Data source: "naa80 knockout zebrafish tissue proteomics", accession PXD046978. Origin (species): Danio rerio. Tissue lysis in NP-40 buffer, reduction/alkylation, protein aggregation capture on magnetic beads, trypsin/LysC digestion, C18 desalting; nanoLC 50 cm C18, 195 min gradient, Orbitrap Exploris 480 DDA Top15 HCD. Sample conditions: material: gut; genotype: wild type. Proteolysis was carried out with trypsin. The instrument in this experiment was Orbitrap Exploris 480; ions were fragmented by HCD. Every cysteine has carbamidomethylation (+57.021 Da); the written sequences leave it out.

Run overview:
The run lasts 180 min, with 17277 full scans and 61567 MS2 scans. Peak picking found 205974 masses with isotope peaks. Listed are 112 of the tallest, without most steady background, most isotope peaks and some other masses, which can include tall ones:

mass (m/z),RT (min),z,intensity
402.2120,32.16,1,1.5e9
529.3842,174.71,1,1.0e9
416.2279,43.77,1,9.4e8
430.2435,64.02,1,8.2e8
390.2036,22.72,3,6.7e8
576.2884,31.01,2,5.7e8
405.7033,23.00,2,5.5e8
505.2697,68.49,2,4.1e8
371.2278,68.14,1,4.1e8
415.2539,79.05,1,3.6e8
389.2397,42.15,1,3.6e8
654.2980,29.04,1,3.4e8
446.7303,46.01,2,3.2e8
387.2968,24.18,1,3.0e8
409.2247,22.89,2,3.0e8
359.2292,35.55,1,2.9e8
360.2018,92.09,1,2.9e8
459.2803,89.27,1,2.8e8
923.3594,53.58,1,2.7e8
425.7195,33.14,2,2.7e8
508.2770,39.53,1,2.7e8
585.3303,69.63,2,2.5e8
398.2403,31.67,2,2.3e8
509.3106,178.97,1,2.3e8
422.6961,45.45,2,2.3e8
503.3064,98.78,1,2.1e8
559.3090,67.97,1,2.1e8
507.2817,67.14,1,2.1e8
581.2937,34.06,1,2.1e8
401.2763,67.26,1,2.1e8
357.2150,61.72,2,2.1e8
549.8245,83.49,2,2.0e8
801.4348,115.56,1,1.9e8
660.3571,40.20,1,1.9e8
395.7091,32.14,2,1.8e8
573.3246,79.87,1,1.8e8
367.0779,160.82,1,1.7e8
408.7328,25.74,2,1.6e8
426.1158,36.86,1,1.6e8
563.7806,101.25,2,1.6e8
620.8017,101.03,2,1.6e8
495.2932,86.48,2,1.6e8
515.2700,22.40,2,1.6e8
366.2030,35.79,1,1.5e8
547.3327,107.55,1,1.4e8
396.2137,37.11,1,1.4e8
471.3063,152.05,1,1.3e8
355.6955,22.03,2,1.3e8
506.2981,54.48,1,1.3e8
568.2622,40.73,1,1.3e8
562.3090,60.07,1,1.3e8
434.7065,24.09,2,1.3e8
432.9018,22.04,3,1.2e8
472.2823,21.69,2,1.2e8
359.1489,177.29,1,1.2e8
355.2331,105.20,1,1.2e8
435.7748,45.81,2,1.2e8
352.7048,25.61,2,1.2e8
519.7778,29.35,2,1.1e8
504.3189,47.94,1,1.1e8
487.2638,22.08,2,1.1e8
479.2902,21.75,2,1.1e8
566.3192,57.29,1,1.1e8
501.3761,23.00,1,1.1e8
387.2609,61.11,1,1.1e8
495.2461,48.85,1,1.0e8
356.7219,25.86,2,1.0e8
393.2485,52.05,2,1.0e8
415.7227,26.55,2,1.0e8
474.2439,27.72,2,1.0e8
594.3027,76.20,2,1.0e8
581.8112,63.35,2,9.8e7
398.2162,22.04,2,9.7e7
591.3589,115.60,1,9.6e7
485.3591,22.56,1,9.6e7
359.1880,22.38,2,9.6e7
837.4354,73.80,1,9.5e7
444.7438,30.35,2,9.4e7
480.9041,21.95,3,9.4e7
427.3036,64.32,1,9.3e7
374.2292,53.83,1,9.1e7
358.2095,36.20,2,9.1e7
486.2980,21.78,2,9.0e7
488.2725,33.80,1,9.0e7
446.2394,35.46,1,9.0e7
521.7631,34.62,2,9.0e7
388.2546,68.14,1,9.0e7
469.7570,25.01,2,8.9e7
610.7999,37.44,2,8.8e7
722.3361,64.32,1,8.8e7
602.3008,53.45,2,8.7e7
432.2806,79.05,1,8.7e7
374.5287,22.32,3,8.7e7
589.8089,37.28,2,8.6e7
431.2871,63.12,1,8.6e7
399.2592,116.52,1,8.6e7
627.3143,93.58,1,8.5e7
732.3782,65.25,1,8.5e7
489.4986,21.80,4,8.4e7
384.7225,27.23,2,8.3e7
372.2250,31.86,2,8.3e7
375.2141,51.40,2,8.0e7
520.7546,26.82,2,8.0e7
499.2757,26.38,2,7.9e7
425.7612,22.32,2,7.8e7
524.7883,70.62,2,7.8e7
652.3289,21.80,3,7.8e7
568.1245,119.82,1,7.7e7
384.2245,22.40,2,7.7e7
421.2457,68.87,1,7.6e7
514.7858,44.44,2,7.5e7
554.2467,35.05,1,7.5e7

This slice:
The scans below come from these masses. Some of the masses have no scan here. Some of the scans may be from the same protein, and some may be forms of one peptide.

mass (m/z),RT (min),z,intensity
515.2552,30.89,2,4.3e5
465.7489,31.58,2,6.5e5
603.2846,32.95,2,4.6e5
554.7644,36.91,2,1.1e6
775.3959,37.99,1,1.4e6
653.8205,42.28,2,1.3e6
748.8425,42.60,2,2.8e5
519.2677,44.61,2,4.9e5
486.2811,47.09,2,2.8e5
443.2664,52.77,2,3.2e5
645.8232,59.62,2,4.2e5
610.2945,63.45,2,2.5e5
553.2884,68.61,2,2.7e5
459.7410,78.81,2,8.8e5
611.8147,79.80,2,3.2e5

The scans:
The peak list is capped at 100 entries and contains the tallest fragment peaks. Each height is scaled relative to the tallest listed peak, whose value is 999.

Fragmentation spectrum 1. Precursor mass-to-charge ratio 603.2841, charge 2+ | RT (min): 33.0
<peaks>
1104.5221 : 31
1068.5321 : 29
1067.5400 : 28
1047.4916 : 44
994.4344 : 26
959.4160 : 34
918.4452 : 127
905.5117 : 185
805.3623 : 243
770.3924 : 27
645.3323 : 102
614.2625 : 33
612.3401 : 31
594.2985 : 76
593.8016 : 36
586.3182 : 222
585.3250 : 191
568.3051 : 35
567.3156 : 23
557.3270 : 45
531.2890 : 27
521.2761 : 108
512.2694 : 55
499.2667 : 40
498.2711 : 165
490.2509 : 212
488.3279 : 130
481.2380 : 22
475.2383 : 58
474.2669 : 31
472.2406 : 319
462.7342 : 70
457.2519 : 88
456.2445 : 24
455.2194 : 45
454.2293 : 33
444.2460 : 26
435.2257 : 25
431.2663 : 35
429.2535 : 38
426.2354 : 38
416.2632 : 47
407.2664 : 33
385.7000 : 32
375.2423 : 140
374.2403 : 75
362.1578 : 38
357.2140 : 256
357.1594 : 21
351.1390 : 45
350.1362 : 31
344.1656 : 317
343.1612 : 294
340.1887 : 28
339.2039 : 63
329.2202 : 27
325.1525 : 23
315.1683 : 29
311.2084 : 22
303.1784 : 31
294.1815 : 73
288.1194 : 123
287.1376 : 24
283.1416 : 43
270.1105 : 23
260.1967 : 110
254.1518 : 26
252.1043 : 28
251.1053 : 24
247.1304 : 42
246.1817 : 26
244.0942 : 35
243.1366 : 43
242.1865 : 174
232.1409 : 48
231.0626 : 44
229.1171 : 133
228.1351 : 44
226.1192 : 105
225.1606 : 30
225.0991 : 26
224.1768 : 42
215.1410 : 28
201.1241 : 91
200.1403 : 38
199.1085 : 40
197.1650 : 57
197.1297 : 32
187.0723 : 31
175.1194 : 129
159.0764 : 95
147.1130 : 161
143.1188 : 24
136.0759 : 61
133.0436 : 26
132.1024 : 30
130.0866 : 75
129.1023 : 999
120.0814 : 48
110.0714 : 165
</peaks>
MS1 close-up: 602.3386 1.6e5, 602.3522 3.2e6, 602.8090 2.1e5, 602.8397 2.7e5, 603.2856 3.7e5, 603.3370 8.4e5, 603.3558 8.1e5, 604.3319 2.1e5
Best candidate: TGELCNDIQR
Probability correct: 90%
Protein: Phospholipid-transporting ATPase (atp8b5b, A0A0G2LAJ5)
Peak identities:
Imm-C(cam)	133.0436
b2	159.0764
y1	175.1194
b3-H2O	270.1105
b3	288.1194
y2	303.1784
y3	416.2632
y4	531.2890
y5	645.3323
y6	805.3623
y7	918.4452
y8	1047.4916
y9	1104.5221

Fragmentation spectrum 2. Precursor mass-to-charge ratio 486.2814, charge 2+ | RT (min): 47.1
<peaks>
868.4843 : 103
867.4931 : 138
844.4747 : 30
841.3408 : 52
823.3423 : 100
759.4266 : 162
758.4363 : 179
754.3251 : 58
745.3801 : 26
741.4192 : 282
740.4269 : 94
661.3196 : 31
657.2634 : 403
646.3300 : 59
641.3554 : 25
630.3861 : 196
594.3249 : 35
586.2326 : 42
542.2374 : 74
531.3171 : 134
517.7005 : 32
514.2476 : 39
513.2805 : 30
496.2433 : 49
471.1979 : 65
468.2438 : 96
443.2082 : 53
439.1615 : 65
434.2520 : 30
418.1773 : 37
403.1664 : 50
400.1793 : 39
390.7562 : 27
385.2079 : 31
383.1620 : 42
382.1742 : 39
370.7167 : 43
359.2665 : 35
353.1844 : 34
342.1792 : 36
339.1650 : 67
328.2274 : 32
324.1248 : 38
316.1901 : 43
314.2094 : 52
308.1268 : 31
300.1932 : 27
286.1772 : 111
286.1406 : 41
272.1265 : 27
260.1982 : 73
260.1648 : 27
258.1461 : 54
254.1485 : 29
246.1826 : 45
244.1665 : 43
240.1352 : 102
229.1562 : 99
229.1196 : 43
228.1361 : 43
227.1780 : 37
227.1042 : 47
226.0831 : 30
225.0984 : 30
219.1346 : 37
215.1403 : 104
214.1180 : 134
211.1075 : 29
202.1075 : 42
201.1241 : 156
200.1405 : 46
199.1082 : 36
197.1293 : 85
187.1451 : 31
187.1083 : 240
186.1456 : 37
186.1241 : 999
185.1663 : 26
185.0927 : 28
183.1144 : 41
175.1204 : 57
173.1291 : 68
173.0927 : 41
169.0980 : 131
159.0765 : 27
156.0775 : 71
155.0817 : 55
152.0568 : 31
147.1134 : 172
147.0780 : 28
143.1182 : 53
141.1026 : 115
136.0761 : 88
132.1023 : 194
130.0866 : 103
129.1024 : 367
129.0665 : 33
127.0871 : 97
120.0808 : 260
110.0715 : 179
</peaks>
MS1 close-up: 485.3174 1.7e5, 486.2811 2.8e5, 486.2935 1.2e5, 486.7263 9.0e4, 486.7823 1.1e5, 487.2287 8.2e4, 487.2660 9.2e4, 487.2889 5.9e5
Best candidate: NVQVGDIVK
Probability correct: 99%
Protein: Phospholipid-transporting ATPase (atp8b5b, A0A0G2LAJ5)
Peak identities:
y1-H2O	129.1024
y1-NH3	130.0866
y1	147.1134
a2	186.1241
b2	214.1180
y2-NH3	229.1562
y2	246.1826
VGD internal	272.1265
GDI internal	286.1406
b3	342.1792
y3	359.2665
y7-H2O 2+	370.7167
VGDI internal	385.2079
y5	531.3171
y6	630.3861
y7-H2O	740.4269
y7-NH3	741.4192
y7	758.4363

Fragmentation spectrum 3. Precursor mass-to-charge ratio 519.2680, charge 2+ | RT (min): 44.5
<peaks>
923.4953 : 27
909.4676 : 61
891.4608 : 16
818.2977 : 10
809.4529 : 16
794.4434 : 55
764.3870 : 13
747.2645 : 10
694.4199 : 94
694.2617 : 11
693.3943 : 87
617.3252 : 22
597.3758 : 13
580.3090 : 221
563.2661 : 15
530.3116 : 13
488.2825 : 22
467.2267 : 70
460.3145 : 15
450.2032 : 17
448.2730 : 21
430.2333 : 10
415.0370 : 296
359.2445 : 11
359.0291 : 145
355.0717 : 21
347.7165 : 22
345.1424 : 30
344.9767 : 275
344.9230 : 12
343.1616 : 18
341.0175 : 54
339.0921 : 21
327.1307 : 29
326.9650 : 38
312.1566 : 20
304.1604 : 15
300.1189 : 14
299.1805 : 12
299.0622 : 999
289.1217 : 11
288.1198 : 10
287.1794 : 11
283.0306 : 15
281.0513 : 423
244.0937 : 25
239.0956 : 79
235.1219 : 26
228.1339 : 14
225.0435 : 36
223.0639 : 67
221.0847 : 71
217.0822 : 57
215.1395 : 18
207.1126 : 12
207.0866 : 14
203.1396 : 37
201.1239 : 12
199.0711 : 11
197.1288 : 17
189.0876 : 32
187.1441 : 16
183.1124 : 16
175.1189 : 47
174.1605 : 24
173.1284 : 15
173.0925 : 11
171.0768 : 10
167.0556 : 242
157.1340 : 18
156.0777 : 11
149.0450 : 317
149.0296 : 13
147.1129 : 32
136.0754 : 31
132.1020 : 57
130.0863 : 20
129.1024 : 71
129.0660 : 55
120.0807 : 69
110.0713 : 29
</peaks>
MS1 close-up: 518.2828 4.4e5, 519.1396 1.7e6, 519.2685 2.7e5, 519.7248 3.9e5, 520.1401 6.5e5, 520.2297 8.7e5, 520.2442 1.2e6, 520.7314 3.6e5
Best candidate: GADTIIYER
Probability correct: 99%
Protein: Phospholipid-transporting ATPase (atp8b5b, A0A0G2LAJ5)
Peak identities:
b2	129.0660
Imm-Y	136.0754
y1	175.1189
b3	244.0937
y2	304.1604
b4-H2O	327.1307
b4	345.1424
y3-NH3	450.2032
y3	467.2267
y4	580.3090
y5	693.3943
y6	794.4434
y7-H2O	891.4608
y7	909.4676

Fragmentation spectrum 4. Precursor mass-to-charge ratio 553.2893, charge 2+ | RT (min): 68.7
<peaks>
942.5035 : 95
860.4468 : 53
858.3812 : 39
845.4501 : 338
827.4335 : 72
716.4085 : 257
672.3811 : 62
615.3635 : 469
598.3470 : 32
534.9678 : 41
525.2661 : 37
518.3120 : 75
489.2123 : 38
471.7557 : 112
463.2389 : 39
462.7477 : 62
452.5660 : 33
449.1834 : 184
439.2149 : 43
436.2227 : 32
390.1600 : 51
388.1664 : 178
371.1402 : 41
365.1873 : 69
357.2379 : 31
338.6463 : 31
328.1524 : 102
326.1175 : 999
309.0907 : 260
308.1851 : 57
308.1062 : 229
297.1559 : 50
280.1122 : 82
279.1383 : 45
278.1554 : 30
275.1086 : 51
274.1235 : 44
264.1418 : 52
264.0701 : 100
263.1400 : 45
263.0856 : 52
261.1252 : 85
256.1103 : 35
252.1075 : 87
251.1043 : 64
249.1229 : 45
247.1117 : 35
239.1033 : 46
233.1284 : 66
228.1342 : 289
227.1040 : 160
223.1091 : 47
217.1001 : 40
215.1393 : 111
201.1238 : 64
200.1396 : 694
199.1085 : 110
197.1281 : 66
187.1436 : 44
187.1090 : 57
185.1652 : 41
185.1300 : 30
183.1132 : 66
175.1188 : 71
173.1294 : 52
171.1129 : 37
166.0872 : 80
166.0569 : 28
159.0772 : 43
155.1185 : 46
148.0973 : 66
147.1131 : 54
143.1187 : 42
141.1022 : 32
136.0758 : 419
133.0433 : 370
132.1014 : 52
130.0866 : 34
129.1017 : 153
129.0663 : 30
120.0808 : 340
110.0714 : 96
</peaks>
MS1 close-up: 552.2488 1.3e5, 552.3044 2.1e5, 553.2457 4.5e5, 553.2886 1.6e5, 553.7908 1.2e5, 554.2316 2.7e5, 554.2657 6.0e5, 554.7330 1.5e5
Best candidate: YPETPPFVR
Probability correct: 98%
Protein: Ubiquitin-conjugating enzyme E2 variant 1 (ube2v1, A0A8M1N817)
Peak identities:
Imm-F	120.0808
Imm-Y	136.0758
y1	175.1188
a2	233.1284
b2	261.1252
y5 2+	308.1851
PET internal	328.1524
b3	390.1600
y8-H2O 2+	462.7477
y8-NH3 2+	463.2389
y8 2+	471.7557
y4	518.3120
y5	615.3635
y6	716.4085
y7-H2O	827.4335
y7	845.4501
y8	942.5035

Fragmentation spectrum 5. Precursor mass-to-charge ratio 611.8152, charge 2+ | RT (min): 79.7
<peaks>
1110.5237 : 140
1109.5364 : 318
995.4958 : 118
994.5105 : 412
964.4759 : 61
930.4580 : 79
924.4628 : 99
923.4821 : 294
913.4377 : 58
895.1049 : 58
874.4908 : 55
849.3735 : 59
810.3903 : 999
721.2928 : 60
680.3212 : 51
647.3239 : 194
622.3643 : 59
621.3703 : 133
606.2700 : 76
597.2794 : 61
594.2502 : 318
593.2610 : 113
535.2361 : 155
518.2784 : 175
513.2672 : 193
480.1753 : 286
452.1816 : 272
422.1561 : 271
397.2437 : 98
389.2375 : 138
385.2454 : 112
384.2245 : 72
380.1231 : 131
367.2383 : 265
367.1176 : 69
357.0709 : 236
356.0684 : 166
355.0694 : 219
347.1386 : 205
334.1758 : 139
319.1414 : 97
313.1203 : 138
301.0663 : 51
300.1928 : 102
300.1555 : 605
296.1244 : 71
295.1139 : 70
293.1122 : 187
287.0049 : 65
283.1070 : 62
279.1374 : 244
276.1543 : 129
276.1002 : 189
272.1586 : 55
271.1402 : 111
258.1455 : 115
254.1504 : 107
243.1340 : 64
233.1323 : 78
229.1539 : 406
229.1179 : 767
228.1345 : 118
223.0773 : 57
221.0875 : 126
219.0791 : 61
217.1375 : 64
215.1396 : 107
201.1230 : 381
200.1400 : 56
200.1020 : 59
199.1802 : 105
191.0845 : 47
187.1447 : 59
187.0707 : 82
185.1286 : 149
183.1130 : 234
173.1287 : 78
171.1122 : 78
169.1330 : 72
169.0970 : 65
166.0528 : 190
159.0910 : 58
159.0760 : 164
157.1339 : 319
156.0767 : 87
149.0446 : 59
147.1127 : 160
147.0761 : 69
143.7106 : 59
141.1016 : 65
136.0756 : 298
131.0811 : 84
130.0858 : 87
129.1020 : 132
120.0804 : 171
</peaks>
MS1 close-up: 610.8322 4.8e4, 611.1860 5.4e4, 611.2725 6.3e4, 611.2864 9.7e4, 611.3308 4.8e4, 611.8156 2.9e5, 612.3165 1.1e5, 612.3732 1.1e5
Best candidate: LDAIYEEIEK
Probability correct: 99%
Protein: Phospholipid-transporting ATPase (atp8b5b, A0A0G2LAJ5)
Peak identities:
y1-H2O	129.1020
y1-NH3	130.0858
Imm-Y	136.0756
y1	147.1127
a2	201.1230
b2	229.1179
y2-H2O	258.1455
a3	272.1586
y2	276.1543
b3	300.1555
y3	389.2375
YEE internal	422.1561
y4	518.2784
IYEE internal	535.2361
y5	647.3239
y6	810.3903
y7	923.4821
y8	994.5105
y9	1109.5364

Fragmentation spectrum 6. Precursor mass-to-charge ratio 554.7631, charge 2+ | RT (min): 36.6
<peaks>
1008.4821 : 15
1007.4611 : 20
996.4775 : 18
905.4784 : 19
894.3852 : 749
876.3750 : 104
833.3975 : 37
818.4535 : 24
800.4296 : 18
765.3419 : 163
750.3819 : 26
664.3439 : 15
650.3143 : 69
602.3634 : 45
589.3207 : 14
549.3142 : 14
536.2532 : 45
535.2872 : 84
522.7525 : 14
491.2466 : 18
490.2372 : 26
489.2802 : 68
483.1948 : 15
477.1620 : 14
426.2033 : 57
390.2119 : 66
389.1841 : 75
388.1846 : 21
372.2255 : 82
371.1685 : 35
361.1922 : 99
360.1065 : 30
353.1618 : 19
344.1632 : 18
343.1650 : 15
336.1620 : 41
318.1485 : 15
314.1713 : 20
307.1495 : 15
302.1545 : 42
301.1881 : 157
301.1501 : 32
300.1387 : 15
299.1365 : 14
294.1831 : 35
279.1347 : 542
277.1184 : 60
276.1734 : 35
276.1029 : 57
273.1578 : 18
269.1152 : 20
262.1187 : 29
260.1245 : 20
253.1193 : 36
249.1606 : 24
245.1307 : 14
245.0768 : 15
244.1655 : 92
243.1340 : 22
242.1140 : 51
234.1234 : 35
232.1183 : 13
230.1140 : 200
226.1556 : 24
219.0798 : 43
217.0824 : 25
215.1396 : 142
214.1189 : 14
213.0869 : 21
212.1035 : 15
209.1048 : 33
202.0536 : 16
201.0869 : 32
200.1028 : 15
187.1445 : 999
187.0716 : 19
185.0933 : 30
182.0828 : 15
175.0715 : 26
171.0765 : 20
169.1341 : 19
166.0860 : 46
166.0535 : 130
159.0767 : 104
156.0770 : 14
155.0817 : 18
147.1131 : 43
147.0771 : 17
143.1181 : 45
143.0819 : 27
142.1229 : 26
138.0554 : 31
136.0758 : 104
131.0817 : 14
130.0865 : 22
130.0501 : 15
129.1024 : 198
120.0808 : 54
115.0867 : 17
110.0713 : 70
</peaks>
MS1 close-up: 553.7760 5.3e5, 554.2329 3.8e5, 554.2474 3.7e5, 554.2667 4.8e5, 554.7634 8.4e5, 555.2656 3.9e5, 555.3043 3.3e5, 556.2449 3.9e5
Best candidate: TIEDDYAGPK
Probability correct: 99%
Protein: Serine/threonine-protein phosphatase (ppp5c, F6NMN3)
Peak identities:
y1-H2O	129.1024
y1-NH3	130.0865
Imm-Y	136.0758
y1	147.1131
GP internal	155.0817
a2	187.1445
b2	215.1396
ED-CO internal	217.0824
y2-H2O	226.1556
IE internal	243.1340
y2	244.1655
ED internal	245.0768
y3	301.1881
EDD internal	360.1065
y4	372.2255
YAGP internal	389.1841
y5	535.2872
y6	650.3143
y7	765.3419
y8-H2O	876.3750
y8	894.3852
y9	1007.4611

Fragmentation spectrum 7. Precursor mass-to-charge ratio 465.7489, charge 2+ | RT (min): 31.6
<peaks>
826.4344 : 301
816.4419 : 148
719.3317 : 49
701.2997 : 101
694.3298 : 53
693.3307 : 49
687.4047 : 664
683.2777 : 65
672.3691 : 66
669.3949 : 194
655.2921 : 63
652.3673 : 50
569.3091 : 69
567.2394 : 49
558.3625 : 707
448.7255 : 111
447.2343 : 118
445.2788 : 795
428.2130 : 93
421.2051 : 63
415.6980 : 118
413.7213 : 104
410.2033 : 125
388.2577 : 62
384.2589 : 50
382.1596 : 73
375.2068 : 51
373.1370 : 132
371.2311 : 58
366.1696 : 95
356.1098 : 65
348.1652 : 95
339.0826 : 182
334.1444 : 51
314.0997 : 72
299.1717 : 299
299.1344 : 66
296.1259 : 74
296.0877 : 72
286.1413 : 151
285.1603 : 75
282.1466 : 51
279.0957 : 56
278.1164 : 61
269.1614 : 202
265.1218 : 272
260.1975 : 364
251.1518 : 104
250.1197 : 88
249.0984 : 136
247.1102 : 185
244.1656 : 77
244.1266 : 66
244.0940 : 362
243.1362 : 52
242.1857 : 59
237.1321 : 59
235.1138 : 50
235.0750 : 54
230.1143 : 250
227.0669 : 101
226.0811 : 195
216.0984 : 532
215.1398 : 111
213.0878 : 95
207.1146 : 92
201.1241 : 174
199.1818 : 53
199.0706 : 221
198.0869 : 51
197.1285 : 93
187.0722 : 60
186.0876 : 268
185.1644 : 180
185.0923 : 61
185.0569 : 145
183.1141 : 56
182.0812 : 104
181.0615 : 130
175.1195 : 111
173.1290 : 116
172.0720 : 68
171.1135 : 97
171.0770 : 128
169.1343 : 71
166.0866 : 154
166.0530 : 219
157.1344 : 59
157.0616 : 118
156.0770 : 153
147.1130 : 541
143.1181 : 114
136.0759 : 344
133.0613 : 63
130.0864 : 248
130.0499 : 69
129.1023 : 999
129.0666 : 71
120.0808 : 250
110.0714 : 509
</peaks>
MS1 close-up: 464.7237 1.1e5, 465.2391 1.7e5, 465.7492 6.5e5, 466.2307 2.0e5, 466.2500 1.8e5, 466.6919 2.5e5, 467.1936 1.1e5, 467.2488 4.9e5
Best candidate: NEELGQIK
Probability correct: 99%
Protein: Phospholipid-transporting ATPase (atp8b5b, A0A0G2LAJ5)
Peak identities:
y1-H2O	129.1023
y1-NH3	130.0864
y1	147.1130
a2	216.0984
b2-H2O	226.0811
b2-NH3	227.0669
y2-H2O	242.1857
b2	244.0940
y2	260.1975
LGQ internal	299.1717
b3-NH3	356.1098
y3-NH3	371.2311
b3	373.1370
y3	388.2577
ELGQ internal	428.2130
y4	445.2788
y5	558.3625
y6-H2O	669.3949
y6	687.4047
y7	816.4419

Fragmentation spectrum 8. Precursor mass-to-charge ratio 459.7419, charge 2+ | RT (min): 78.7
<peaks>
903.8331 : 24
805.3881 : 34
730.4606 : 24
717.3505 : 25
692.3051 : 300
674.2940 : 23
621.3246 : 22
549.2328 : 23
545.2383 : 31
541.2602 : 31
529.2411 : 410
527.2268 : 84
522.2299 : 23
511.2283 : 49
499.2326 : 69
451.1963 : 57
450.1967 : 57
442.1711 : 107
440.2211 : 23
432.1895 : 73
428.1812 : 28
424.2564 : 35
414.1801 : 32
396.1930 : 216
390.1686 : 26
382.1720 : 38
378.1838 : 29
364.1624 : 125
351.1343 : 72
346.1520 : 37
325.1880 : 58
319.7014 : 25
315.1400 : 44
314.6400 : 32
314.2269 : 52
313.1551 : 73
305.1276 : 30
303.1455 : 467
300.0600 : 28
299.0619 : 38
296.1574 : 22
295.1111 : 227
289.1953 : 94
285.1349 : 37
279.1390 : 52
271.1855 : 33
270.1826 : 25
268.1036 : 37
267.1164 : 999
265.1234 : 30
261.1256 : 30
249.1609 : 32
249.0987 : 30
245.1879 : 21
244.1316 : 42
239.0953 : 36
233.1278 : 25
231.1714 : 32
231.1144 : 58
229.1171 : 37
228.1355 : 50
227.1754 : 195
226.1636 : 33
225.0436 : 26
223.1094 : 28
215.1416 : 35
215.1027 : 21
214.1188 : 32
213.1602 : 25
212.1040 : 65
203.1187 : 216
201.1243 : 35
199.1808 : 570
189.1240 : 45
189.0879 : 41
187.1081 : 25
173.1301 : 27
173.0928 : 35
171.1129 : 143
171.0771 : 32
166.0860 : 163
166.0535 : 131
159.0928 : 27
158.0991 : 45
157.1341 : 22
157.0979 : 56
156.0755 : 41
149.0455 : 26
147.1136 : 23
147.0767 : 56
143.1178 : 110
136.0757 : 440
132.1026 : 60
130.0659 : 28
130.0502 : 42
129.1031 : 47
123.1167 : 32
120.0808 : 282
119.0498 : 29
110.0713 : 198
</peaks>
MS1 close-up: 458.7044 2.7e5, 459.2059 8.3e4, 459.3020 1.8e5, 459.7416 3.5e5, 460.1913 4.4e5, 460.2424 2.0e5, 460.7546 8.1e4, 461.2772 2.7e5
Best candidate: LLYPEHF
Probability correct: 99%
Protein: Serine/threonine-protein phosphatase (ppp5c, F6NMN3)
Peak identities:
Imm-H	110.0713
Imm-F	120.0808
Imm-Y	136.0757
y1	166.0860
a2	199.1808
b2	227.1754
y4 2+	265.1234
y2-H2O	285.1349
y2	303.1455
PEH-H2O internal	346.1520
PEH internal	364.1624
YPE internal	390.1686
y3-H2O	414.1801
y3	432.1895
y4-H2O	511.2283
YPEH internal	527.2268
y4	529.2411
y5-H2O	674.2940
y5	692.3051
y6	805.3881

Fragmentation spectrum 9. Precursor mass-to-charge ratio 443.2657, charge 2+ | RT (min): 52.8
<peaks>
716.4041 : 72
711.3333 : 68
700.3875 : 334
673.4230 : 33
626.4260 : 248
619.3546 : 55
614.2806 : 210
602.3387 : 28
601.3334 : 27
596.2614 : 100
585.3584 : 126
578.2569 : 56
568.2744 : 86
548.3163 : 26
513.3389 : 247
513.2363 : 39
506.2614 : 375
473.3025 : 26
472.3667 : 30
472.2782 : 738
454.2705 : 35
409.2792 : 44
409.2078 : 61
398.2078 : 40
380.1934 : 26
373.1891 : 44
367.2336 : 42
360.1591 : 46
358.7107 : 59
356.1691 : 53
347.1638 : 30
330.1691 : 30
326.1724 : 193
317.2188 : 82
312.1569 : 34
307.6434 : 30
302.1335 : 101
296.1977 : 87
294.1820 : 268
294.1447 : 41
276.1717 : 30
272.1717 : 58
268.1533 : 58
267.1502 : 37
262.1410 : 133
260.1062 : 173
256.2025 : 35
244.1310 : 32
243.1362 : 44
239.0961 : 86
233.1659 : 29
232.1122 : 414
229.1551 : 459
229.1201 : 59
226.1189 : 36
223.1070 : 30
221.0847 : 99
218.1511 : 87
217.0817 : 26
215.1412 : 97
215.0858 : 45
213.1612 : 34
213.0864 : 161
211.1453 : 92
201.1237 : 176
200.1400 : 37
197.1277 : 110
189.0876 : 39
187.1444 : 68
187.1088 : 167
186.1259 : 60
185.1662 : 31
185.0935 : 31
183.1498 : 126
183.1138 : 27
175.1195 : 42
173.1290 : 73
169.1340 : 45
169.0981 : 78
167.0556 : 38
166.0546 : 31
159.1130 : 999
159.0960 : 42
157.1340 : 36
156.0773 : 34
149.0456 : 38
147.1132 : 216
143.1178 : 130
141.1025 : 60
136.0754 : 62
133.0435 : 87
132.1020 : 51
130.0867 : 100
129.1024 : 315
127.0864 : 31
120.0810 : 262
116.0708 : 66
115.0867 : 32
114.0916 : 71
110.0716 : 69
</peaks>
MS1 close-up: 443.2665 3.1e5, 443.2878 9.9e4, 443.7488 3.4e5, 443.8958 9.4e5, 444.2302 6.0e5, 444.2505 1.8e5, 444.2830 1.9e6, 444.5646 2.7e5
Best candidate: CVLPVVAK
Probability correct: 95%
Protein: Phospholipid-transporting ATPase (atp8b5b, A0A0G2LAJ5)
Peak identities:
y1-H2O	129.1024
y1-NH3	130.0867
a1	133.0435
y1	147.1132
y2-H2O	200.1400
y2-NH3	201.1237
y2	218.1511
a2	232.1122
b2	260.1062
y3	317.2188
b3	373.1891
y5	513.3389
y6	626.4260

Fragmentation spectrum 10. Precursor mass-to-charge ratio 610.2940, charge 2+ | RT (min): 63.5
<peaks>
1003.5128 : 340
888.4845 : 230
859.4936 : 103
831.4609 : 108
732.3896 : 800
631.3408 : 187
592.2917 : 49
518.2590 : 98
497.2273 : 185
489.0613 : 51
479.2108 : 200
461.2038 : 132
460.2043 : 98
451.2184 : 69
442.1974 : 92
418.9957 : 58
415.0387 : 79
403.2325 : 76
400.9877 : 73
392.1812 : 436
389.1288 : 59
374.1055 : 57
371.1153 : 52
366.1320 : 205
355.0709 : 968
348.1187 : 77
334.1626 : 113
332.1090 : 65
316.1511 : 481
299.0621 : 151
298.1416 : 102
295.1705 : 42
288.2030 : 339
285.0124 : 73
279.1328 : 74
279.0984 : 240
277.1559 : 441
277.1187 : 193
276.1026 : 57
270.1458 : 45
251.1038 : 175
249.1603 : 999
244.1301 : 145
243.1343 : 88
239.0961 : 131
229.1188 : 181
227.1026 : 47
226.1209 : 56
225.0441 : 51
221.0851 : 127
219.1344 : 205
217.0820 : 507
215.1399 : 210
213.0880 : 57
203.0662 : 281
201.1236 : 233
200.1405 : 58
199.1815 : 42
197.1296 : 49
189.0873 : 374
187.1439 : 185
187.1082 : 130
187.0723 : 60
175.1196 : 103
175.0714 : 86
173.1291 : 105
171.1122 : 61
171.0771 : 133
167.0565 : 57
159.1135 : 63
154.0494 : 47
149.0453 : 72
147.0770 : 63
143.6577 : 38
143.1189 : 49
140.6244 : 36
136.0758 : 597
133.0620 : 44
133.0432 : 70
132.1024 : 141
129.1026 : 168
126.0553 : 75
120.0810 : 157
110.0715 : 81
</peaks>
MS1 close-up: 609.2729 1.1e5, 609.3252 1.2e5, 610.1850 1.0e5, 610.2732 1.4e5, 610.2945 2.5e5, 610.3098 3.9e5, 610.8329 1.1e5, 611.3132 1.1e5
Best candidate: SEDGVTLDDIR
Probability correct: 99%
Protein: Serine/threonine-protein phosphatase (ppp5c, F6NMN3)
Peak identities:
y1	175.1196
a2	189.0873
b2	217.0820
y2	288.2030
b3	332.1090
b4-H2O	371.1153
b4	389.1288
y3	403.2325
y4	518.2590
y5	631.3408
y6	732.3896
y7	831.4609
y8	888.4845
y9	1003.5128

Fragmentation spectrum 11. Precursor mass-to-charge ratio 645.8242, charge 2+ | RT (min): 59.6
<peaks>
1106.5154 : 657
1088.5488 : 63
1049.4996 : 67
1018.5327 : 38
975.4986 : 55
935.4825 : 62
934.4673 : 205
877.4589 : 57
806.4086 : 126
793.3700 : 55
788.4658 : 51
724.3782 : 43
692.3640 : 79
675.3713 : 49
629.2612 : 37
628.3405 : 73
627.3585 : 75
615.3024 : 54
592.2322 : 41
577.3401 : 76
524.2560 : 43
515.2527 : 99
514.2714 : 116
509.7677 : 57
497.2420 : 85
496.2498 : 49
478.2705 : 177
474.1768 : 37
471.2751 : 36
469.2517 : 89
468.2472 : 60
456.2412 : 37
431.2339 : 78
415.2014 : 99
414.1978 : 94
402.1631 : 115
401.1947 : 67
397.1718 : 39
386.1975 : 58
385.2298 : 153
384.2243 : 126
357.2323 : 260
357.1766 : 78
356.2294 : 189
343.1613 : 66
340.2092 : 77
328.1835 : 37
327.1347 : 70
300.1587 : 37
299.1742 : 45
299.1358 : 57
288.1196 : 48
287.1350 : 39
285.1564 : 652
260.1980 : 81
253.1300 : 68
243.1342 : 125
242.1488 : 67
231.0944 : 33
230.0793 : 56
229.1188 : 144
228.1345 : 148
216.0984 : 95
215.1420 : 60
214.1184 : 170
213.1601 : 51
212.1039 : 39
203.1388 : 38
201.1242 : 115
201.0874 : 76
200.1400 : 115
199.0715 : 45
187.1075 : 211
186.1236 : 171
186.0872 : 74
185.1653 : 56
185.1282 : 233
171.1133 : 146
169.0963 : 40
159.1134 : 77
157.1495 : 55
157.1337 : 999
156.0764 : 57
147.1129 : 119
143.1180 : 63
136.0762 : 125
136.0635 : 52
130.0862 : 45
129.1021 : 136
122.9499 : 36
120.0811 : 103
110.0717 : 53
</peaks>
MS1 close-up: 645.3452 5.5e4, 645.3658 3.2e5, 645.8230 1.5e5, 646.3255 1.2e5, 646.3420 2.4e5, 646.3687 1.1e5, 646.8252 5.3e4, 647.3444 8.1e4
Best candidate: AIGDGANDVSMIK
Probability correct: 99%
Protein: Phospholipid-transporting ATPase (atp8b5b, A0A0G2LAJ5)
Peak identities:
y1-H2O	129.1021
y1-NH3	130.0862
y1	147.1129
a2	157.1337
b2	185.1282
GDG internal	230.0793
b3	242.1488
y2	260.1980
IGDG internal	343.1613
b4	357.1766
b5	414.1978
VSMI internal	431.2339
y4	478.2705
y5	577.3401
y6	692.3640
y7	806.4086
y9	934.4673
y10	1049.4996
y11	1106.5154

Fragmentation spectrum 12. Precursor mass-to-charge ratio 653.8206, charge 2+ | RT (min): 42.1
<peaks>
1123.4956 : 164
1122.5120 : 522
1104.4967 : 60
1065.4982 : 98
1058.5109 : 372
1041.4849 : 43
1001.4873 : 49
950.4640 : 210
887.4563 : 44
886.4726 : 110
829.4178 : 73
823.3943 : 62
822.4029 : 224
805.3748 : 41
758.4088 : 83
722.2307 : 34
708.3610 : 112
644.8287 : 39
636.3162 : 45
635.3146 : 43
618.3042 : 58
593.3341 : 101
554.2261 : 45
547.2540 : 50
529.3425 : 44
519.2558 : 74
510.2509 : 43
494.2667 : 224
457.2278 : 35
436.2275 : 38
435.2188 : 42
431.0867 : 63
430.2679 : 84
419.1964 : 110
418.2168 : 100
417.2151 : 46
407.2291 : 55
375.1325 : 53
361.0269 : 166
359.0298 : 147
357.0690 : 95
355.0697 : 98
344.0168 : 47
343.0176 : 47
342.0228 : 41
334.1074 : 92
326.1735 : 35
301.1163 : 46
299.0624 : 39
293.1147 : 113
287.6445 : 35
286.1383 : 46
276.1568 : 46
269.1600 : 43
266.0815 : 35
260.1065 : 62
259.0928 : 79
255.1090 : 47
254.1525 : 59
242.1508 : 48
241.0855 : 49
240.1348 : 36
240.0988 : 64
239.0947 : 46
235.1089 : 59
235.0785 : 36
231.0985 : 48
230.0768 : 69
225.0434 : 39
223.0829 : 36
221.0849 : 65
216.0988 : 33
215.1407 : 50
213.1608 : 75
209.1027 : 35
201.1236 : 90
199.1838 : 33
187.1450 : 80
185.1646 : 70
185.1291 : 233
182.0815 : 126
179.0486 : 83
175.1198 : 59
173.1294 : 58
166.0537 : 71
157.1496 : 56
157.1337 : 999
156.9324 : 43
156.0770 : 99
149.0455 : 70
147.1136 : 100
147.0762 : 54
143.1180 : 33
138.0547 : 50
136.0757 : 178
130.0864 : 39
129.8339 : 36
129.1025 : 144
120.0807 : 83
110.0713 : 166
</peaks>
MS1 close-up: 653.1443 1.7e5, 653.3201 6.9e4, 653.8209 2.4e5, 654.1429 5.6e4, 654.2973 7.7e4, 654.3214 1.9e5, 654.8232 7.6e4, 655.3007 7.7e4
Relative to scan 11, this peptide measures about 15.99 Da heavier. Shared peaks include that scan's b2, b3 and y1. Moved by the same mass: scan 11's y4 to 494.2667, y5 to 593.3341, y6 to 708.3610, y7 to 822.4029, y9 to 950.4640.
Best candidate: AIGDGANDVSM(ox)IK
Probability correct: 99%
Protein: Phospholipid-transporting ATPase (atp8b5b, A0A0G2LAJ5)
Peak identities:
y1-H2O	129.1025
y1-NH3	130.0864
y1	147.1136
a2	157.1337
b2	185.1291
GDG internal	230.0768
b3	242.1508
IGD internal	286.1383
AND internal	301.1163
y3	407.2291
y4-CH4SO	430.2679
y4	494.2667
y5	593.3341
y12 2+	618.3042
y6	708.3610
y7-CH4SO	758.4088
y7-NH3	805.3748
y7	822.4029
y9	950.4640
y10-CH4SO	1001.4873
y11-CH4SO	1058.5109
y10	1065.4982
y11-H2O	1104.4967
y11	1122.5120

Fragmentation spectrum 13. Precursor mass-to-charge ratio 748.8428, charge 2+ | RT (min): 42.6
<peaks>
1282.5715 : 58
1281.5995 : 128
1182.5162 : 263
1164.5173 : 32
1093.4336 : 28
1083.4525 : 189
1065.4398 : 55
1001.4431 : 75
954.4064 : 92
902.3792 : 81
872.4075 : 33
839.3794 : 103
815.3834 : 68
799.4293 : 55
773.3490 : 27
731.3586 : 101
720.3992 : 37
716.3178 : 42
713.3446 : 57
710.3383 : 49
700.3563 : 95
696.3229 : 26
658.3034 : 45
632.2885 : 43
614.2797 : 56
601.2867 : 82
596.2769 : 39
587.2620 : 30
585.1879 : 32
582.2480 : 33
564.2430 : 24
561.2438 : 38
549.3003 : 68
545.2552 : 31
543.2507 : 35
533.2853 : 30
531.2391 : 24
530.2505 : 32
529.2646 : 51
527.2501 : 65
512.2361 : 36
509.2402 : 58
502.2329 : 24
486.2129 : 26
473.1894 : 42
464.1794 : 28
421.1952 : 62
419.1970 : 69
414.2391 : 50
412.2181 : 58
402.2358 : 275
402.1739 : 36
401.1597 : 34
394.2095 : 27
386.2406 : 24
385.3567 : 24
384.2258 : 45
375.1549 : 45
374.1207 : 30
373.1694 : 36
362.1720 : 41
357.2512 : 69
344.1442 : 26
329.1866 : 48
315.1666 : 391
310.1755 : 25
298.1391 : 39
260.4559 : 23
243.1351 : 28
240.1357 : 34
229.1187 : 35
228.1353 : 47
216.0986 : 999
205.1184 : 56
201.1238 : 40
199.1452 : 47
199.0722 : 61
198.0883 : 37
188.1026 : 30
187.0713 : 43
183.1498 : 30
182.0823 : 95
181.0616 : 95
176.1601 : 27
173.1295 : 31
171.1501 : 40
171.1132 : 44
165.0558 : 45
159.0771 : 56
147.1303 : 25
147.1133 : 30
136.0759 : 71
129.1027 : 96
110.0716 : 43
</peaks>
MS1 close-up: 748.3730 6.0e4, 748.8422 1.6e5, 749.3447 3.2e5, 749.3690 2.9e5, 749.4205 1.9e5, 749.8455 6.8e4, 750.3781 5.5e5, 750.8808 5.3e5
Best candidate: SQVVEDEKVDGEY
Probability correct: 99%
Protein: Phospholipid-transporting ATPase (atp8b5b, A0A0G2LAJ5)
Peak identities:
Imm-Y	136.0759
GE-CO internal	159.0771
VV-CO internal	171.1501
y1	182.0823
GE internal	187.0713
a2	188.1026
b2-H2O	198.0883
b2-NH3	199.0722
VV internal	199.1452
VE-CO internal	201.1238
b2	216.0986
QV internal	228.1353
VE internal	229.1187
b3-NH3	298.1391
b3	315.1666
VED internal	344.1442
EDE internal	374.1207
a4	386.2406
b4	414.2391
VEDE internal	473.1894
y5	582.2480
y11-H2O 2+	632.2885
b6	658.3034
y12-H2O 2+	696.3229
y6	710.3383
y7	839.3794
y8	954.4064
y9-H2O	1065.4398
y9	1083.4525
y10-H2O	1164.5173
y10	1182.5162
y11	1281.5995

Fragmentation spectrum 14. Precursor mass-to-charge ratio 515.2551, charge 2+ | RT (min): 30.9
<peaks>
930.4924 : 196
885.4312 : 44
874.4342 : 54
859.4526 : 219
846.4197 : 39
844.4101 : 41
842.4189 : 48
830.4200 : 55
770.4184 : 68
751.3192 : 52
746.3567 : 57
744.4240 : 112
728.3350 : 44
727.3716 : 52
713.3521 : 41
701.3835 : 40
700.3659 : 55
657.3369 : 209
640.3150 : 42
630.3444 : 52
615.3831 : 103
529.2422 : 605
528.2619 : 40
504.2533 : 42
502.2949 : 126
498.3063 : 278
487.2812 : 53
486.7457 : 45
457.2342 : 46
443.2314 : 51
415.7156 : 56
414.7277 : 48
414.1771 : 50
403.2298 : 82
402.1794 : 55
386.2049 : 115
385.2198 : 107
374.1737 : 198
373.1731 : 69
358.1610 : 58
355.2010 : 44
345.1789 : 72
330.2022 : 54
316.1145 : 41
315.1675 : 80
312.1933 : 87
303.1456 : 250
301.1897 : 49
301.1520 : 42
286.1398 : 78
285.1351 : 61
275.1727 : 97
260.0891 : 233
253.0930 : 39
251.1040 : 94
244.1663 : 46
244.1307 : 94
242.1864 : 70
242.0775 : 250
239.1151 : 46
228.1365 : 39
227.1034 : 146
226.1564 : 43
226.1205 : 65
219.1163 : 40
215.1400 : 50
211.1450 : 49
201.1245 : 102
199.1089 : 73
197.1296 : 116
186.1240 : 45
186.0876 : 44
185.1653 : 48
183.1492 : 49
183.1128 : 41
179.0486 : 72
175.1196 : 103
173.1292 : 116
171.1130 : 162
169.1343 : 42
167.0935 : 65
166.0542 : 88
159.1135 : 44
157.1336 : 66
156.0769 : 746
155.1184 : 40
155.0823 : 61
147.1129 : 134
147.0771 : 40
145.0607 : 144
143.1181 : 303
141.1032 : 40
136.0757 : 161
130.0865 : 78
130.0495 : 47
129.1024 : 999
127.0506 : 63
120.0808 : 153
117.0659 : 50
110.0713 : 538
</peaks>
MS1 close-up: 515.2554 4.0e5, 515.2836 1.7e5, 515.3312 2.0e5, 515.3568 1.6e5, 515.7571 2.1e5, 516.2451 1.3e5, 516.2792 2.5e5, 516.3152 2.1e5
Best candidate: GSDLKPEFH
Probability correct: 99%
Protein: Serine/threonine-protein phosphatase (ppp5c, F6NMN3)
Peak identities:
Imm-H	110.0713
a2	117.0659
Imm-F	120.0808
b2-H2O	127.0506
b2	145.0607
y1	156.0769
b3-H2O	242.0775
b3	260.0891
y2-H2O	285.1351
y2	303.1456
a4	345.1789
KPE internal	355.2010
b4	373.1731
PEF internal	374.1737
y3-H2O	414.1771
y7 2+	443.2314
y8 2+	486.7457
y4	529.2422
y5-NH3	640.3150
y5	657.3369
b7	727.3716
y6	770.4184
b8	874.4342

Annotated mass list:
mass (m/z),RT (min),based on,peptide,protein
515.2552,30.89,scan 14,GSDLKPEFH,ppp5c
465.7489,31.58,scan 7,NEELGQIK,atp8b5b
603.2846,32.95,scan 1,TGELCNDIQR,atp8b5b
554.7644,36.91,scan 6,TIEDDYAGPK,ppp5c
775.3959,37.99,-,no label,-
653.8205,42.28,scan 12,AIGDGANDVSM(ox)IK,atp8b5b
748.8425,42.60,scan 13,SQVVEDEKVDGEY,atp8b5b
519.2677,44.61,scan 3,GADTIIYER,atp8b5b
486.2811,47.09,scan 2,NVQVGDIVK,atp8b5b
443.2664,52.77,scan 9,CVLPVVAK,atp8b5b
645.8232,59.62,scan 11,AIGDGANDVSMIK,atp8b5b
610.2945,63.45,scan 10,SEDGVTLDDIR,ppp5c
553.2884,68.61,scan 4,YPETPPFVR,ube2v1
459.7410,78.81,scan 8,LLYPEHF,ppp5c
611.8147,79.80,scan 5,LDAIYEEIEK,atp8b5b

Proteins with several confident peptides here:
- Scans 1, 2, 3, 5, 7, 9, 11, 12 and 13: 8 peptides of Phospholipid-transporting ATPase (atp8b5b, A0A0G2LAJ5). These scans cover residues 137-145, 190-199, 387-394, 568-576, 636-645, 747-759, 817-829 and 1083-1090 of its 1189 residues.
- Scans 6, 8, 10 and 14: 4 peptides of Serine/threonine-protein phosphatase (ppp5c, F6NMN3). These scans cover residues 161-170, 281-287, 347-357 and 456-464 of its 489 residues.